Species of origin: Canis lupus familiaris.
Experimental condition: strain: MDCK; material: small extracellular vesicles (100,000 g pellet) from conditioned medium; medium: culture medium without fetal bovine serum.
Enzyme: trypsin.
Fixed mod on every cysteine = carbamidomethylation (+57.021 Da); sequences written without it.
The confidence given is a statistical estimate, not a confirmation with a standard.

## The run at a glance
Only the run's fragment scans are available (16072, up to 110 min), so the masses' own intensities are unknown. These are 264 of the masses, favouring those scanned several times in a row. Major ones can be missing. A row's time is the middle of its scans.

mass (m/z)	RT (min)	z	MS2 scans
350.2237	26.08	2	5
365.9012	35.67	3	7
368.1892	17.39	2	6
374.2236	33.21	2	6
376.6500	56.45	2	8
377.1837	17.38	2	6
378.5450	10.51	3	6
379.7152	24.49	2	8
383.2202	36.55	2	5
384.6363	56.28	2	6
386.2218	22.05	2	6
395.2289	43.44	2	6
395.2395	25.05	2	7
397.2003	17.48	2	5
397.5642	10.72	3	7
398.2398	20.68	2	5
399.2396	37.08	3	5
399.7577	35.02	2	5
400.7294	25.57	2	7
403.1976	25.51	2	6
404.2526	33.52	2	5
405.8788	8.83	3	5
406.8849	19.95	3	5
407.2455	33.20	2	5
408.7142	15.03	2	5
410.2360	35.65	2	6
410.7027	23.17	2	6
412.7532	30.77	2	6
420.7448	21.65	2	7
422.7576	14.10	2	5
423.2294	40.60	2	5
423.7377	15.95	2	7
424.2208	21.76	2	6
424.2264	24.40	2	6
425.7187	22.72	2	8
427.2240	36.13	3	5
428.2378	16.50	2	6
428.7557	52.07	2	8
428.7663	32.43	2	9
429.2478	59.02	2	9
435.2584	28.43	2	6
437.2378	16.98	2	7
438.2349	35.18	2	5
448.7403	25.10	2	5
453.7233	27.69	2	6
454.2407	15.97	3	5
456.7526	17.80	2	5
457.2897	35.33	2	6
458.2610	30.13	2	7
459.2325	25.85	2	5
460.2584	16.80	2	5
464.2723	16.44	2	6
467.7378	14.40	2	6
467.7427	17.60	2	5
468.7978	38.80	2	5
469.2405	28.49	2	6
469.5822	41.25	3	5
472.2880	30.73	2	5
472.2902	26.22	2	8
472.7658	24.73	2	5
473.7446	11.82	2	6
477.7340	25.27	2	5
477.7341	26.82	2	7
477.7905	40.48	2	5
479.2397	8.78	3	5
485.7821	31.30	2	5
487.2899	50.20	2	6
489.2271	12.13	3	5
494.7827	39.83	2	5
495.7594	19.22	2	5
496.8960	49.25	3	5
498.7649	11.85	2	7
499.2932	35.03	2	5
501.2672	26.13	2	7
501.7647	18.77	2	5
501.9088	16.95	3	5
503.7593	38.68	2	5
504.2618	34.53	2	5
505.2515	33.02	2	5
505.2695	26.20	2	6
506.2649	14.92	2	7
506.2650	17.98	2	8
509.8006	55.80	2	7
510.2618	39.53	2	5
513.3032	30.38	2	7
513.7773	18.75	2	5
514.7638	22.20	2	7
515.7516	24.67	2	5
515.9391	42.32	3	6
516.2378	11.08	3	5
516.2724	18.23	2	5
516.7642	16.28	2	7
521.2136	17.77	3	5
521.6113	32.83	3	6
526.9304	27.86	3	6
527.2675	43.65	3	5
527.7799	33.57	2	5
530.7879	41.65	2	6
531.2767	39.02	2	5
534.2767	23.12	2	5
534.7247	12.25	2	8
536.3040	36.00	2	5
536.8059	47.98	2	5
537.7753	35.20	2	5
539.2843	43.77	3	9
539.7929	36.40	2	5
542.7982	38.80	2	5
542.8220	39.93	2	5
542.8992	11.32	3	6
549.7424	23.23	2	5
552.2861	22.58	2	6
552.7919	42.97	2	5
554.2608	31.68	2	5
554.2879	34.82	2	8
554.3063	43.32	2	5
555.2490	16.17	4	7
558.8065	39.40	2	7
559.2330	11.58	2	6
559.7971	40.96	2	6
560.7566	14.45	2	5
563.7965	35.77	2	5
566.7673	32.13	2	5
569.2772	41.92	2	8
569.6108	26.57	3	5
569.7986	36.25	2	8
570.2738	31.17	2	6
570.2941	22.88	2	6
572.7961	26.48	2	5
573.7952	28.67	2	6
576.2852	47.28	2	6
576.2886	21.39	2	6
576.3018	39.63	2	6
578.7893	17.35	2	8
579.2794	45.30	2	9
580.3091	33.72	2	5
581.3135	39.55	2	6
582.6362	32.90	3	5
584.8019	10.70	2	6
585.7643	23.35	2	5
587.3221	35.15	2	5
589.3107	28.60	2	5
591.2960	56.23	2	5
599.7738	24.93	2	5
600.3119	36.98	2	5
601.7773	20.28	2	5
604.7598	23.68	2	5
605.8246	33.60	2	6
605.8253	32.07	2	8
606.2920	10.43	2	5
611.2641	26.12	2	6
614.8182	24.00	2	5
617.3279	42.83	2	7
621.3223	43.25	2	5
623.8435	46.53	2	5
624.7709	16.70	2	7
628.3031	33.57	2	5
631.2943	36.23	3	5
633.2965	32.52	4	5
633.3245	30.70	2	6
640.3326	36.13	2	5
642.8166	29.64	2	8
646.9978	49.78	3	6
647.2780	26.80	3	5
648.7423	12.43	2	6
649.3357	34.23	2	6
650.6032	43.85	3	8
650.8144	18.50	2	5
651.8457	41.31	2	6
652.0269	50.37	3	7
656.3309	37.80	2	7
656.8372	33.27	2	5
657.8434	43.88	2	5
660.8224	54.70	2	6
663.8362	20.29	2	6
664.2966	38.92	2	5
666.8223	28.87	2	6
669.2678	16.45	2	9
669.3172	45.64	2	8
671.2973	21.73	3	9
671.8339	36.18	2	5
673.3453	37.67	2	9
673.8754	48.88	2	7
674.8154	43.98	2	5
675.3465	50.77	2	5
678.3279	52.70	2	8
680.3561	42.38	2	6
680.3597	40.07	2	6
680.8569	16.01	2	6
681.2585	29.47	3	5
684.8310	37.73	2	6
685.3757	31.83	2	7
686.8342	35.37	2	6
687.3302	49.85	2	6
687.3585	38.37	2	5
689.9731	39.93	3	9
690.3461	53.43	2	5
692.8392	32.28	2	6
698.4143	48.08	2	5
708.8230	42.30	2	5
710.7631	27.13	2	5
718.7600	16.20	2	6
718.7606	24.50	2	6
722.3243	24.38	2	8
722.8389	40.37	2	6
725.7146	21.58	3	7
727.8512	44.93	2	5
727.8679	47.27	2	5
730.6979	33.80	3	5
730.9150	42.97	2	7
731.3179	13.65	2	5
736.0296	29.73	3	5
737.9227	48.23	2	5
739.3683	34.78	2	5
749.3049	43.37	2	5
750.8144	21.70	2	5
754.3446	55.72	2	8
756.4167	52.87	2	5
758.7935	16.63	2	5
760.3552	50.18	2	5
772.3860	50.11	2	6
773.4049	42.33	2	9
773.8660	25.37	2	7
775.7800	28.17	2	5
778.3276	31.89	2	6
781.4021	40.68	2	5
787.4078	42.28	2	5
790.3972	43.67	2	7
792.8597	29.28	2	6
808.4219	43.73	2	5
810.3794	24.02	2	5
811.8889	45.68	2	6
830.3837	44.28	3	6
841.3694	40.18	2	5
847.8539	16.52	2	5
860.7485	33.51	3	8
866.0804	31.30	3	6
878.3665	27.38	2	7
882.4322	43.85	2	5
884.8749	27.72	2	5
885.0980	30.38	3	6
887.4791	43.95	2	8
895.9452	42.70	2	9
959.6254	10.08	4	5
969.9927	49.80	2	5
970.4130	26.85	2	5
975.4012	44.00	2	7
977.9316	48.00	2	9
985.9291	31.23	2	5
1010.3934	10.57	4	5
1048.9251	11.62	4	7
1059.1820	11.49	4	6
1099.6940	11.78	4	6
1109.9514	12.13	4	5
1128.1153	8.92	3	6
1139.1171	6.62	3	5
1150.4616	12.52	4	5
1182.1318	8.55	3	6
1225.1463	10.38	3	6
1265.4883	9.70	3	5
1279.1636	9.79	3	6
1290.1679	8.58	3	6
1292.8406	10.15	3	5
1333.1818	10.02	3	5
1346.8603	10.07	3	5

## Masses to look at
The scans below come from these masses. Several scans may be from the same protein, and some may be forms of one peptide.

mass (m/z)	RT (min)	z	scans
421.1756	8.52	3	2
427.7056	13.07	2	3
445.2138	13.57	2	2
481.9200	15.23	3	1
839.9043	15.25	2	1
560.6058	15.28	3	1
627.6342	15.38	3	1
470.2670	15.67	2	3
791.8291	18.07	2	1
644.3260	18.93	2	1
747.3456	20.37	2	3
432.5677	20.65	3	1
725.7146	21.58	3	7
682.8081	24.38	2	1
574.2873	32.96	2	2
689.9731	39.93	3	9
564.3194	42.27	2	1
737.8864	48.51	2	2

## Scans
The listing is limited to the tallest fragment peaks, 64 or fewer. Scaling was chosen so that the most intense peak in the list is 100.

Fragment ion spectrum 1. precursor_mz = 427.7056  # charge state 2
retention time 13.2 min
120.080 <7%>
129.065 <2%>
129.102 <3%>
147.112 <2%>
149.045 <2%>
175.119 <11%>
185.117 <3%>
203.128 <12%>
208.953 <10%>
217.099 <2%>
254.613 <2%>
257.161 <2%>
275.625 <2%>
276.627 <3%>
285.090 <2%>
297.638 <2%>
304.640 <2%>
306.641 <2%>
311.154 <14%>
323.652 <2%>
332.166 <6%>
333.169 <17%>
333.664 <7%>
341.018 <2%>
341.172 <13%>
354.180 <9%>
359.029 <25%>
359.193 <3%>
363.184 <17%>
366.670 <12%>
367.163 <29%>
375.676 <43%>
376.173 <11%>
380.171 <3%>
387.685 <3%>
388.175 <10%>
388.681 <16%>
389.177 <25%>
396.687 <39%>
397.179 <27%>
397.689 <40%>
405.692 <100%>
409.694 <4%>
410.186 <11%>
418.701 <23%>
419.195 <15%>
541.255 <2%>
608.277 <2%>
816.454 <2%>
Peptide: not identified

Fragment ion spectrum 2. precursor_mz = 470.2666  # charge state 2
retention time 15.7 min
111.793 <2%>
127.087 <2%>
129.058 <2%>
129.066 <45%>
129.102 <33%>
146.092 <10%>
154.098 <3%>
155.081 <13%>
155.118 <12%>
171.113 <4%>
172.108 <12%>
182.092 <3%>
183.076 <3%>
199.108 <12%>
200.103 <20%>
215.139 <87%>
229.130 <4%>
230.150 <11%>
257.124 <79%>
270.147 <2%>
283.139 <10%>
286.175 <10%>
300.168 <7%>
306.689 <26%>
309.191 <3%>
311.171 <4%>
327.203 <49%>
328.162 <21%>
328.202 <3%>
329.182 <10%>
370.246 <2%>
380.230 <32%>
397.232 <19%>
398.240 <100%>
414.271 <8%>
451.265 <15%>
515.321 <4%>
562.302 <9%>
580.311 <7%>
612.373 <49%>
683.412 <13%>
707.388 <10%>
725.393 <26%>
Peptide: GAQAPTKAPV
Confidence: 99%
Lower-ranked matches: -
Source protein: Ribosomal protein L29 (RPL29, A0A8I3QB33)
Matched peaks: 398.240 -> int(APTK), 215.139 -> y2, 257.124 -> b3, 327.203 -> int(PTK), 612.373 -> y6, 129.066 -> b2, 725.393 -> b8, 306.689 -> y6^2, 328.162 -> b4, 200.103 -> int(AQ), 397.232 -> y8-H2O^2, 683.412 -> y7, 172.108 -> int(AQ-CO), 199.108 -> int(PT), 230.150 -> int(TK), 286.175 -> y3, 707.388 -> b8-H2O, 414.271 -> y4, 300.168 -> a4, 229.130 -> a3, 515.321 -> y5, 171.113 -> int(PT-CO), 309.191 -> int(PTK-H2O), 270.147 -> int(APT)

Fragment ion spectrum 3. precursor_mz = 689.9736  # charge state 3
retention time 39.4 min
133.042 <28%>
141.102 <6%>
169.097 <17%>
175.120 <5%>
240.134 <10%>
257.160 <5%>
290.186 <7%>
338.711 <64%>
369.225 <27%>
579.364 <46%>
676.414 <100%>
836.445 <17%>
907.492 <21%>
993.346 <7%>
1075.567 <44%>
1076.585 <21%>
Peptide: SSSDACGPCAPAACPPLPPR
Confidence: 90%
Lower-ranked matches: -
Source protein: Insulin-like growth factor-binding protein 7 (IGFBP7, A0A8I3P1V2)
Matched peaks: 676.414 -> y6, 338.711 -> y6^2, 579.364 -> y5, 1075.567 -> y10, 133.042 -> Imm-C(cam), 369.225 -> y3, 907.492 -> y8, 836.445 -> y7, 169.097 -> int(AP), 240.134 -> int(APA), 290.186 -> y5^2, 993.346 -> b10, 141.102 -> int(AP-CO), 175.120 -> y1

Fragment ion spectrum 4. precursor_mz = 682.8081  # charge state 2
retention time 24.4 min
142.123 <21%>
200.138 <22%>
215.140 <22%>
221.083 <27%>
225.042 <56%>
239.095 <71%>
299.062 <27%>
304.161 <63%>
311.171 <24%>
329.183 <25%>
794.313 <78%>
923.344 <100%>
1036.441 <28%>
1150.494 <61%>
Peptide: ITNLENCTDER
Confidence: 99%
Lower-ranked matches: -
Source protein: STE20-related kinase adapter protein beta (STRADB, A0A8C0NI42)
Matched peaks: 794.313 -> y6, 304.161 -> y2, 1150.494 -> y9, 1036.441 -> y8, 329.183 -> b3, 311.171 -> b3-H2O, 215.140 -> b2

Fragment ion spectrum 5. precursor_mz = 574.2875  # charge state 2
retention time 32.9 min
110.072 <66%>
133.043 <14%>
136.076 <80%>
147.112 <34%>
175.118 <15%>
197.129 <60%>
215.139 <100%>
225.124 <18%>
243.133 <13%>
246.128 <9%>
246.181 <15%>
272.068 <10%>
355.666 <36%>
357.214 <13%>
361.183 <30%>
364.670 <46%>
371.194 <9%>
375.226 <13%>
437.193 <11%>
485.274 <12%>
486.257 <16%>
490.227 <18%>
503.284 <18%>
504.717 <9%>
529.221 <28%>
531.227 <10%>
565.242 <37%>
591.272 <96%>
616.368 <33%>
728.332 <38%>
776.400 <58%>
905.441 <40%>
Peptide: ELECIQEVK
Confidence: 99%
Lower-ranked matches: -
Source protein: GMP synthase [glutamine-hydrolyzing] (GMPS, A0A8C0T453)
Matched peaks: 215.139 -> a2, 776.400 -> y6, 905.441 -> y7, 147.112 -> y1, 616.368 -> y5, 503.284 -> y4, 225.124 -> b2-H2O, 486.257 -> y4-NH3, 246.181 -> y2, 133.043 -> Imm-C(cam), 375.226 -> y3, 243.133 -> b2, 357.214 -> y3-H2O, 485.274 -> y4-H2O, 531.227 -> int(ECIQ), 371.194 -> int(IQE)

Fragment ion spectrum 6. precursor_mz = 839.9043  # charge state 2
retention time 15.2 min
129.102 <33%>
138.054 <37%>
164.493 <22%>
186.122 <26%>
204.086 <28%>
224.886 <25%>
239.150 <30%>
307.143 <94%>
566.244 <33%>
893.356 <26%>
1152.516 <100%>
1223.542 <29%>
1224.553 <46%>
Peptide: GKAGAAAGGSAASGVCVCK
Confidence: 90%
Lower-ranked matches: -
Source protein: Insulin-like growth factor-binding protein 7 (IGFBP7, A0A8I3P1V2)
Matched peaks: 1152.516 -> y12, 307.143 -> y2, 129.102 -> y1-H2O, 566.244 -> y4, 239.150 -> b3-H2O, 1223.542 -> y13, 186.122 -> b2

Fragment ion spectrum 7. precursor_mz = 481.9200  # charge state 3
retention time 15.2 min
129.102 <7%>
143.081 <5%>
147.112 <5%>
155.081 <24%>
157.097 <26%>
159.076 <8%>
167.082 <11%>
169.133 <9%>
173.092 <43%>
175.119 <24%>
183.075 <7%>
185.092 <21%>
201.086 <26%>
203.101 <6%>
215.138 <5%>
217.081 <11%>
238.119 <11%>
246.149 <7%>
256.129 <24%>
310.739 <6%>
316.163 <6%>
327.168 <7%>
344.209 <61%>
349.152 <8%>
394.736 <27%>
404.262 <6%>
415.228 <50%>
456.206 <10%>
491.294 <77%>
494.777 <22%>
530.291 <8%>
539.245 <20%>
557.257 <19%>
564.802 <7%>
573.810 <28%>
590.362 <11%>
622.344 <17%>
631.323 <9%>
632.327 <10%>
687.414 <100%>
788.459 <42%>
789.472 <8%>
Peptide: EAPSAAETPVSTKR
Confidence: 99%
Lower-ranked matches: -
Source protein: MYB binding protein 1a (MYBBP1A, A0A8C0RN57)
Matched peaks: 687.414 -> y6, 491.294 -> y4, 344.209 -> y6^2, 415.228 -> y12^3, 173.092 -> a2, 788.459 -> y7, 573.810 -> y11^2, 394.736 -> y7^2, 201.086 -> b2, 157.097 -> int(PS-CO), 256.129 -> int(APS), 175.119 -> y1, 494.777 -> y9^2, 185.092 -> int(PS), 557.257 -> int(PSAAET), 622.344 -> y12^2, 238.119 -> int(APS-H2O), 590.362 -> y5, 167.082 -> int(PS-H2O), 456.206 -> b5, 159.076 -> int(SA), 530.291 -> y10^2, 327.168 -> int(APSA), 183.075 -> b2-H2O, 564.802 -> y11-H2O^2, 246.149 -> y4^2, 404.262 -> y3, 143.081 -> int(AA)

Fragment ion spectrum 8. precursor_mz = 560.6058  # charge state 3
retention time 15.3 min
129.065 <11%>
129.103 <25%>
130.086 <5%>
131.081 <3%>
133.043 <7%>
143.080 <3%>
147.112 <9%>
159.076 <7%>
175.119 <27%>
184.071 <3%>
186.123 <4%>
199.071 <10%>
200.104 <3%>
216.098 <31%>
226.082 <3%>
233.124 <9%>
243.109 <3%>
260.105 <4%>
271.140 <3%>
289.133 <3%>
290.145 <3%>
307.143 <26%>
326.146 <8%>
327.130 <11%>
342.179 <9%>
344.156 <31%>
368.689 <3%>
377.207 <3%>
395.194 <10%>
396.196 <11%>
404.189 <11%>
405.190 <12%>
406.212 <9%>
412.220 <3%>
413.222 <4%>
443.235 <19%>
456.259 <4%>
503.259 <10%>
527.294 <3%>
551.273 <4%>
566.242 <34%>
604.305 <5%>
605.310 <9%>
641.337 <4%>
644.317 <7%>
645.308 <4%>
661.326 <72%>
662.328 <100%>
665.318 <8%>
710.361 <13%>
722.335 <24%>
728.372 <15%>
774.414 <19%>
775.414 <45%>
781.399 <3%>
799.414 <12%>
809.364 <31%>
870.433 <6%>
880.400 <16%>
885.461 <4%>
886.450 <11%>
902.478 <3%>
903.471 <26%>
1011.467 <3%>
Peptide: GKAGAAAGGSAASGVCVCK selected as M+1
Confidence: 99%
Lower-ranked matches: -
Source protein: Insulin-like growth factor-binding protein 7 (IGFBP7, A0A8I3P1V2)
Matched peaks: 566.242 -> y4, 809.364 -> y7, 216.098 -> int(GSA), 307.143 -> y2, 129.103 -> y1-H2O, 722.335 -> y6, 880.400 -> y8, 728.372 -> b10, 710.361 -> b10-H2O, 405.190 -> y7^2, 799.414 -> b11, 147.112 -> y1, 406.212 -> y3, 665.318 -> y5, 133.043 -> Imm-C(cam), 870.433 -> b12, 130.086 -> y1-NH3, 186.123 -> b2, 641.337 -> b9, 456.259 -> b6, 781.399 -> b11-H2O, 271.140 -> int(AGAA), 200.104 -> int(AGA), 289.133 -> y2-H2O, 527.294 -> b7

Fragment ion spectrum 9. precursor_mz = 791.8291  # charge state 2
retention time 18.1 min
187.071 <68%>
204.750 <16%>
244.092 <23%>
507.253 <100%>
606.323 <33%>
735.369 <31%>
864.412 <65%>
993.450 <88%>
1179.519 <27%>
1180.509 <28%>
Peptide: ESGEGEEEEVGSTSR selected as M+1
Confidence: 90%
Lower-ranked matches: -
Source protein: Leucine rich repeat containing 47 (LRRC47, A0A8P0SNM0)
Matched peaks: 507.253 -> y5, 993.450 -> y9, 187.071 -> int(GE), 864.412 -> y8, 606.323 -> y6, 735.369 -> y7, 1179.519 -> y11, 244.092 -> int(GEG)

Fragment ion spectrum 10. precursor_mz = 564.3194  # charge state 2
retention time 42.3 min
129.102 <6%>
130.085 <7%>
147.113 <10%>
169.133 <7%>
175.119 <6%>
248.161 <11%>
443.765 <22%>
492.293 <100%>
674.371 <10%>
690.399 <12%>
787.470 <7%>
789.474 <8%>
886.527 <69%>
Peptide: SGPVILADEVK
Confidence: 99%
Lower-ranked matches: -
Source protein: ADP ribosylation factor interacting protein 1 (ARFIP1, A0A8P0NWL7)
Matched peaks: 492.293 -> y9^2, 886.527 -> y8, 443.765 -> y8^2, 674.371 -> y6, 147.113 -> y1, 130.085 -> y1-NH3, 129.102 -> y1-H2O

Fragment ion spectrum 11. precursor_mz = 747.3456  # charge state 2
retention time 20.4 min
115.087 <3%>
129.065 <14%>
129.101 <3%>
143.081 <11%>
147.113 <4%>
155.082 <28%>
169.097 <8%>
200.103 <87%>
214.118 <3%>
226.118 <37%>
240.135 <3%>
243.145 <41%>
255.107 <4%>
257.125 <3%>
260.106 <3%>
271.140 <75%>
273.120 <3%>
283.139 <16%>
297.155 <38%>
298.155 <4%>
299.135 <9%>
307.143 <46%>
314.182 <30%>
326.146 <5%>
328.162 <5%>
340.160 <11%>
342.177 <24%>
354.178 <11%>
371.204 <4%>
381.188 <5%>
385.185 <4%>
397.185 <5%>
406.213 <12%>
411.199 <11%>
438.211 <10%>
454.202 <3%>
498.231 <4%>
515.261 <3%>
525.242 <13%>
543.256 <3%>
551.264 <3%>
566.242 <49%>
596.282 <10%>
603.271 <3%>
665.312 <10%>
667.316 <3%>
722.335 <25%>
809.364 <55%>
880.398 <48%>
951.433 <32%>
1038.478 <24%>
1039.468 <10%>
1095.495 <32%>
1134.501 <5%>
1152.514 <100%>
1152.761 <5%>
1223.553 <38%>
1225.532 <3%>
Relative to scan 6, this peptide measures about 185.12 Da lighter. The peaks in common include scan 6's y2, y4, y12 and y13.
Peptide: AGAAAGGSAASGVCVCK
Confidence: 99%
Lower-ranked matches: -
Source protein: Insulin-like growth factor-binding protein 7 (IGFBP7, A0A8I3P1V2)
Matched peaks: 1152.514 -> y12, 200.103 -> b3, 271.140 -> b4, 809.364 -> y7, 566.242 -> y4, 880.398 -> y8, 307.143 -> y2, 243.145 -> a4, 1223.553 -> y13, 951.433 -> y9, 1095.495 -> y11, 314.182 -> a5, 722.335 -> y6, 342.177 -> b5, 1038.478 -> y10, 129.065 -> b2, 525.242 -> b8-H2O, 406.213 -> y3, 143.081 -> int(AA), 665.312 -> y5, 438.211 -> b7-H2O, 596.282 -> b9-H2O, 381.188 -> b6-H2O, 1134.501 -> y12-H2O, 147.113 -> y1, 257.125 -> int(AAGG), 543.256 -> b8, 603.271 -> y13-H2O^2, 515.261 -> a8, 115.087 -> int(AA-CO), 273.120 -> int(AGGS), 667.316 -> b10-H2O, 129.101 -> y1-H2O, 260.106 -> int(VC), 214.118 -> int(AAA)

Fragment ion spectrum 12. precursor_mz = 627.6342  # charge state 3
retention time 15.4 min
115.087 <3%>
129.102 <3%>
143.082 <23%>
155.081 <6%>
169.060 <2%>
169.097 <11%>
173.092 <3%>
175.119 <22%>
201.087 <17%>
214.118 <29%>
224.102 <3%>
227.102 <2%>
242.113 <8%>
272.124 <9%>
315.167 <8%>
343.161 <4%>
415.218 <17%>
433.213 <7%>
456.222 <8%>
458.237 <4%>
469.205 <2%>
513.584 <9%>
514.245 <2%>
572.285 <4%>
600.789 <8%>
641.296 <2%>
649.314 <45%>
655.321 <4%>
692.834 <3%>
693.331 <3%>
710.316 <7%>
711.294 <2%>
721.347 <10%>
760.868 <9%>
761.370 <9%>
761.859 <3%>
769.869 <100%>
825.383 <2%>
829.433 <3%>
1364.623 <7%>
Peptide: AAAEPGSPGGAADSGARPADR
Confidence: 99%
Lower-ranked matches: -
Source protein: MYB binding protein 1a (MYBBP1A, A0A8C0RN57)
Matched peaks: 769.869 -> y17^2, 649.314 -> y14^2, 214.118 -> b3, 143.082 -> b2, 175.119 -> y1, 415.218 -> y8^2, 201.087 -> int(AE), 169.097 -> int(PA), 721.347 -> y16^2, 761.370 -> b18^2 M+1, 760.868 -> b18^2, 272.124 -> int(AAE), 600.789 -> y13^2, 315.167 -> a4, 242.113 -> int(PGS), 155.081 -> int(PG), 458.237 -> y4, 343.161 -> b4, 572.285 -> y12^2, 115.087 -> a2, 693.331 -> y15^2 M+1, 692.834 -> y15^2, 829.433 -> y8, 224.102 -> int(PGS-H2O), 173.092 -> int(AE-CO), 825.383 -> y18-H2O^2, 469.205 -> int(PGGAAD), 227.102 -> int(EP)

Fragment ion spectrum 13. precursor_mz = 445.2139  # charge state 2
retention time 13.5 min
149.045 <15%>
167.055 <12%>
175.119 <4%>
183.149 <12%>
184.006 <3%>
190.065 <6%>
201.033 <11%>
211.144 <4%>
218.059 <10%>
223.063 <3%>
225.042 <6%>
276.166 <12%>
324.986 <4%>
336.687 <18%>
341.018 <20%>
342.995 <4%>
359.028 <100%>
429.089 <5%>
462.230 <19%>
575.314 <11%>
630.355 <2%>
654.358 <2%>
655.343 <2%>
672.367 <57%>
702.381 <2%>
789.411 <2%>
Peptide: GCPLGETR
Confidence: 99%
Lower-ranked matches: -
Source protein: Insulin-like growth factor-binding protein 7 (IGFBP7, A0A8I3P1V2)
Matched peaks: 672.367 -> y6, 462.230 -> y4, 336.687 -> y6^2, 276.166 -> y2, 183.149 -> int(PL-CO), 575.314 -> y5, 218.059 -> b2, 190.065 -> a2, 175.119 -> y1, 211.144 -> int(PL), 655.343 -> y6-NH3, 654.358 -> y6-H2O

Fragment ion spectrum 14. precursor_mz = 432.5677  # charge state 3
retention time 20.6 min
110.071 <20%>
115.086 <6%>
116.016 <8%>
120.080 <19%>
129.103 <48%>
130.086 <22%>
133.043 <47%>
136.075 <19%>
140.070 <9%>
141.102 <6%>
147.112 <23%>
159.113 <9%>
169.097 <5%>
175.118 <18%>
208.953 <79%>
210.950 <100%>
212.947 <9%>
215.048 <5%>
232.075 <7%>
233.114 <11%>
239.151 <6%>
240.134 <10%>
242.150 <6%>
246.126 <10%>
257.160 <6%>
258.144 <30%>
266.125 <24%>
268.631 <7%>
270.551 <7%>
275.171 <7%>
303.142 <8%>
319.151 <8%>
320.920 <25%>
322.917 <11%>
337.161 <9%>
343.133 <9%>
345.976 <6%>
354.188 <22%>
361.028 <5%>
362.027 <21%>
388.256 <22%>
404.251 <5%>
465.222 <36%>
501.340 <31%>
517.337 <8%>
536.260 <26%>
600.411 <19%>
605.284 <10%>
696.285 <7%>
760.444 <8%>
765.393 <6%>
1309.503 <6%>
Peptide: HQAQACVLLQK
Confidence: 99%
Lower-ranked matches: -
Source protein: MYB binding protein 1a (MYBBP1A, A0A8C0RN57)
Matched peaks: 129.103 -> y1-H2O, 133.043 -> Imm-C(cam), 465.222 -> b4, 501.340 -> y4, 258.144 -> y2-NH3, 536.260 -> b5, 266.125 -> b2, 147.112 -> y1, 388.256 -> y3, 130.086 -> y1-NH3, 110.071 -> Imm-H, 600.411 -> y5, 233.114 -> b4^2, 337.161 -> b3, 319.151 -> b3-H2O, 760.444 -> y6, 696.285 -> b6, 268.631 -> b5^2, 275.171 -> y2, 257.160 -> y2-H2O

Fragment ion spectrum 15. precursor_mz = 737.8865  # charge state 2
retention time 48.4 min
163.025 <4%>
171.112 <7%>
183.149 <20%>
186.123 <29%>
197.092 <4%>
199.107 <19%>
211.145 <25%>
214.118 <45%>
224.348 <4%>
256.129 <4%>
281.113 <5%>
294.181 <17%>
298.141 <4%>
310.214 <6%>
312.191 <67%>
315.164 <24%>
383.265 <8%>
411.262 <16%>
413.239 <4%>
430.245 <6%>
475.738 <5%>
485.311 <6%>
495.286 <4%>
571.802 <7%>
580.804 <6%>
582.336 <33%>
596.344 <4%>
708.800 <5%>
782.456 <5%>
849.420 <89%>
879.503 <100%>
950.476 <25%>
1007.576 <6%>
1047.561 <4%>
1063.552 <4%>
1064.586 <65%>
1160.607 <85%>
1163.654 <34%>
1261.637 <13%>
Peptide: NVTPLTPFSSQQR
Confidence: 90%
Lower-ranked matches: -
Source protein: MYB binding protein 1a (MYBBP1A, A0A8C0RN57)
Matched peaks: 849.420 -> y7, 1160.607 -> y10, 214.118 -> b2, 186.123 -> a2, 950.476 -> y8, 211.145 -> int(PL), 315.164 -> b3, 183.149 -> int(PL-CO), 1261.637 -> y11, 571.802 -> y10-H2O^2, 580.804 -> y10^2, 475.738 -> y8^2, 413.239 -> int(TPLT), 1063.552 -> y9, 298.141 -> b3-NH3, 197.092 -> b2-NH3
Another precursor seems to contribute: TPIVGQPSIPGGPVR, 2+, precursor 737.92. Ions: 199.107 -> b2, 312.191 -> b3, 411.262 -> b4, 582.336 -> y6, 596.344 -> b6, 782.456 -> y8, 879.503 -> y9, 1064.586 -> y11, 1163.654 -> y12

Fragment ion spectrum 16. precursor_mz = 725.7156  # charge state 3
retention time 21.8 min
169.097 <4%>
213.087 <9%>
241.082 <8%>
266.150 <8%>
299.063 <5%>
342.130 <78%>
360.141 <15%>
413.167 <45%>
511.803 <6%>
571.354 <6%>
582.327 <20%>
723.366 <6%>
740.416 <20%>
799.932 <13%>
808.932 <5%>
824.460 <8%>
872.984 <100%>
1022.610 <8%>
Peptide: [+42.0106]-SETAPPAPATSTPPEKPAAGKK
Confidence: 90%
Lower-ranked matches: -
Source protein: H1.1 linker histone, cluster member (H1-1, A0A8I3Q6R5)
Matched peaks: 872.984 -> y18^2, 342.130 -> b3-H2O, 413.167 -> b4-H2O, 740.416 -> y15^2, 360.141 -> b3, 266.150 -> int(APP), 824.460 -> y17^2, 241.082 -> b2-H2O, 1022.610 -> y10, 511.803 -> y10^2, 571.354 -> y6, 169.097 -> int(AP)

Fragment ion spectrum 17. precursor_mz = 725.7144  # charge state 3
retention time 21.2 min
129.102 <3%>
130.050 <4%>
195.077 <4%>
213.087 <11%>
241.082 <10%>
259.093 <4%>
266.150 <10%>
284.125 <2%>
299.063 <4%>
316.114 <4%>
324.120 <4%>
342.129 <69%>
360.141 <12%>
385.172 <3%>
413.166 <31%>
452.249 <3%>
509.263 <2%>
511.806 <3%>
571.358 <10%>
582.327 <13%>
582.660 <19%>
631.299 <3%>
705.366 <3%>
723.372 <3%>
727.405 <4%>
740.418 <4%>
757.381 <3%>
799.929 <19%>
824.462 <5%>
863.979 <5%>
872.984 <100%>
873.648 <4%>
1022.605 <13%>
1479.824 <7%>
The same precursor as scan 16. Recurring here: that scan's b3, y6, y10, y10^2, y15^2, y17^2 and y18^2.
Peptide: [+42.0106]-SETAPPAPATSTPPEKPAAGKK
Confidence: 90%
Lower-ranked matches: -
Source protein: H1.1 linker histone, cluster member (H1-1, A0A8I3Q6R5)
Matched peaks: 872.984 -> y18^2, 342.129 -> b3-H2O, 413.166 -> b4-H2O, 1022.605 -> y10, 360.141 -> b3, 241.082 -> b2-H2O, 571.358 -> y6, 266.150 -> int(APP), 1479.824 -> y15, 824.462 -> y17^2, 863.979 -> y18-H2O^2, 740.418 -> y15^2, 259.093 -> b2, 130.050 -> b1, 129.102 -> y1-H2O, 511.806 -> y10^2, 452.249 -> int(PPEK)

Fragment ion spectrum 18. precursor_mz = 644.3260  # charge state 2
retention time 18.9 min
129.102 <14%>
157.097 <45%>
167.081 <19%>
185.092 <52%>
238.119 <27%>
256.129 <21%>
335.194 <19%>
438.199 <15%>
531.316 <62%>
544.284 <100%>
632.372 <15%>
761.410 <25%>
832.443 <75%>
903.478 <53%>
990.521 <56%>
Relative to scan 7, the neutral mass is about 156.10 Da lighter. Moved by the same mass, divided by the ion's charge: that scan's y4 to 335.194 (y3 here), y6 to 531.316 (y5 here), y7 to 632.372 (y6 here), y12^2 to 544.284 (y11^2 here).
Peptide: EAPSAAETPVSTK
Confidence: 99%
Lower-ranked matches: -
Source protein: MYB binding protein 1a (MYBBP1A, A0A8C0RN57)
Matched peaks: 544.284 -> y11^2, 832.443 -> y8, 531.316 -> y5, 990.521 -> y10, 903.478 -> y9, 185.092 -> int(PS), 157.097 -> int(PS-CO), 238.119 -> int(APS-H2O), 761.410 -> y7, 256.129 -> int(APS), 335.194 -> y3, 167.081 -> int(PS-H2O), 438.199 -> b5-H2O, 632.372 -> y6, 129.102 -> y1-H2O

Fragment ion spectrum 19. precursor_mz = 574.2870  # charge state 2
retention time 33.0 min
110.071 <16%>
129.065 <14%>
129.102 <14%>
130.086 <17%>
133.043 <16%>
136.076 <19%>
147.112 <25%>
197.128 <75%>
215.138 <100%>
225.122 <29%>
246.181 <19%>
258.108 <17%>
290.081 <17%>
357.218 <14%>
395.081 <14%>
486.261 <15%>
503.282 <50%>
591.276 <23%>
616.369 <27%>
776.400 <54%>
The same precursor as scan 5 and at about the same time. Shared peaks include scan 5's y1, y2, y4, y5 and y6.
Peptide: ELECIQEVK
Confidence: 99%
Lower-ranked matches: -
Source protein: GMP synthase [glutamine-hydrolyzing] (GMPS, A0A8C0T453)
Matched peaks: 215.138 -> a2, 776.400 -> y6, 503.282 -> y4, 225.122 -> b2-H2O, 616.369 -> y5, 147.112 -> y1, 246.181 -> y2, 258.108 -> int(QE), 130.086 -> y1-NH3, 290.081 -> int(EC), 133.043 -> Imm-C(cam), 486.261 -> y4-NH3, 357.218 -> y3-H2O, 129.102 -> y1-H2O

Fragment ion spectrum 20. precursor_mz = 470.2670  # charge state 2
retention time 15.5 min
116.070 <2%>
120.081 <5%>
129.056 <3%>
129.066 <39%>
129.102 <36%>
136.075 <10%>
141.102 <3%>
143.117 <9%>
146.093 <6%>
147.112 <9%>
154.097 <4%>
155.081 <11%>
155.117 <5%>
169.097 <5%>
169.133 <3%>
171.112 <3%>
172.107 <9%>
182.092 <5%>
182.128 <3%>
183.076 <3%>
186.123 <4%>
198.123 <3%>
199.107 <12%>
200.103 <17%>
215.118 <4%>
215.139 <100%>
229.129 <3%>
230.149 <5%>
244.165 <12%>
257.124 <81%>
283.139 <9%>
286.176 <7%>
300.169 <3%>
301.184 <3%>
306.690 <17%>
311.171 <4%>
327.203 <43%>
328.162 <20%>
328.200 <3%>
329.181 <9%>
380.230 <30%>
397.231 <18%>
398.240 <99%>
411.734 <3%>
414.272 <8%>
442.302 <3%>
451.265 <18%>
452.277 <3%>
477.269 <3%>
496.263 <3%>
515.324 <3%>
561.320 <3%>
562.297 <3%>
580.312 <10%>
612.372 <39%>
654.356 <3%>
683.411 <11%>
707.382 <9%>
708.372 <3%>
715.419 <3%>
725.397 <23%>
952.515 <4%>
Same precursor as scan 2 and at about the same time. The peaks in common include scan 2's b8, y2, y3, y4, y5, y6, y6^2 and y7.
Peptide: GAQAPTKAPV
Confidence: 99%
Lower-ranked matches: -
Source protein: Ribosomal protein L29 (RPL29, A0A8I3QB33)
Matched peaks: 215.139 -> y2, 398.240 -> int(APTK), 257.124 -> b3, 327.203 -> int(PTK), 612.372 -> y6, 129.066 -> b2, 725.397 -> b8, 328.162 -> b4, 397.231 -> y8-H2O^2, 306.690 -> y6^2, 200.103 -> int(AQ), 199.107 -> int(PT), 683.411 -> y7, 707.382 -> b8-H2O, 172.107 -> int(AQ-CO), 414.272 -> y4, 286.176 -> y3, 169.097 -> int(AP), 230.149 -> int(TK), 229.129 -> a3, 708.372 -> b8-NH3, 300.169 -> a4, 515.324 -> y5, 141.102 -> int(AP-CO), 171.112 -> int(PT-CO), 654.356 -> b7

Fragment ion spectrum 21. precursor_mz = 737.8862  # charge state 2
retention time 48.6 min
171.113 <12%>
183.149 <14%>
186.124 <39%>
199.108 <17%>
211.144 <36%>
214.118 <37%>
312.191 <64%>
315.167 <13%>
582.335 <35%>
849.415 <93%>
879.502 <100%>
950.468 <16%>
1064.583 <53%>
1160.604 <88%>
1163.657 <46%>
The same precursor as scan 15 and at about the same time. Recurring here: that scan's b2, b3, y7, y8 and y10.
Peptide: NVTPLTPFSSQQR
Confidence: 90%
Lower-ranked matches: -
Source protein: MYB binding protein 1a (MYBBP1A, A0A8C0RN57)
Matched peaks: 849.415 -> y7, 1160.604 -> y10, 186.124 -> a2, 214.118 -> b2, 211.144 -> int(PL), 950.468 -> y8, 183.149 -> int(PL-CO), 315.167 -> b3
Another precursor seems to contribute: TPIVGQPSIPGGPVR, 2+, precursor 737.92. Ions: 199.108 -> b2, 312.191 -> b3, 582.335 -> y6, 879.502 -> y9, 1064.583 -> y11, 1163.657 -> y12

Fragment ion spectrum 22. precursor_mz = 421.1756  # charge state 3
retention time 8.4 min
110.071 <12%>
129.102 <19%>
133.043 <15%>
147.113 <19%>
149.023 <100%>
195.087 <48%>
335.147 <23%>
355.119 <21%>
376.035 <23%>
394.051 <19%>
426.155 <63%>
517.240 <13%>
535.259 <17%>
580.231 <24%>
Peptide: GHCAPGM[+15.9949]ECVK
Confidence: 95%
Lower-ranked matches: -
Source protein: Insulin-like growth factor-binding protein 7 (IGFBP7, A0A8I3P1V2)
Matched peaks: 426.155 -> b4, 195.087 -> b2, 580.231 -> b6, 355.119 -> b3, 147.113 -> y1, 129.102 -> y1-H2O, 535.259 -> y4, 133.043 -> Imm-C(cam), 517.240 -> y4-H2O, 110.071 -> Imm-H

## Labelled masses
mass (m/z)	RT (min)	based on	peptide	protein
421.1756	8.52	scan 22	GHCAPGM[+15.9949]ECVK	IGFBP7
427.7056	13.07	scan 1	not assigned	-
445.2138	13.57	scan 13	GCPLGETR	IGFBP7
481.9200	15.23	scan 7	EAPSAAETPVSTKR	MYBBP1A
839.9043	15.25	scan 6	GKAGAAAGGSAASGVCVCK	IGFBP7
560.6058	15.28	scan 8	GKAGAAAGGSAASGVCVCK selected as M+1	IGFBP7
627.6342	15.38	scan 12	AAAEPGSPGGAADSGARPADR	MYBBP1A
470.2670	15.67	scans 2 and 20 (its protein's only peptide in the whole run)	GAQAPTKAPV	RPL29 (rests on one peptide)
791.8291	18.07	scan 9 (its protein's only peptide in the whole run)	ESGEGEEEEVGSTSR selected as M+1	LRRC47 (rests on one peptide)
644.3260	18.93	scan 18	EAPSAAETPVSTK	MYBBP1A
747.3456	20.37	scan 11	AGAAAGGSAASGVCVCK	IGFBP7
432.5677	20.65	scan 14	HQAQACVLLQK	MYBBP1A
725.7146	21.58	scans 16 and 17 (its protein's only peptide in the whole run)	[+42.0106]-SETAPPAPATSTPPEKPAAGKK	H1-1 (rests on one peptide)
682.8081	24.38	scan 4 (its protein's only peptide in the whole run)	ITNLENCTDER	STRADB (rests on one peptide)
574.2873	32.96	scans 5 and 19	ELECIQEVK	GMPS
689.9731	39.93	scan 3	SSSDACGPCAPAACPPLPPR	IGFBP7
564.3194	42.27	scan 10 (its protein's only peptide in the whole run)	SGPVILADEVK	ARFIP1 (rests on one peptide)
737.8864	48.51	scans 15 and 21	NVTPLTPFSSQQR	MYBBP1A

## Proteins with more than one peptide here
- Scans 3, 6, 8, 11, 13 and 22: 5 peptides of Insulin-like growth factor-binding protein 7 (IGFBP7, A0A8I3P1V2). These scans cover residues 27-54, 79-89 and 96-114 of its 304 residues.
- Scans 7, 12, 14, 15, 18 and 21: 5 peptides of MYB binding protein 1a (MYBBP1A, A0A8C0RN57). These scans cover residues 8-28, 561-573, 1028-1038 and 1154-1167 of its 1346 residues.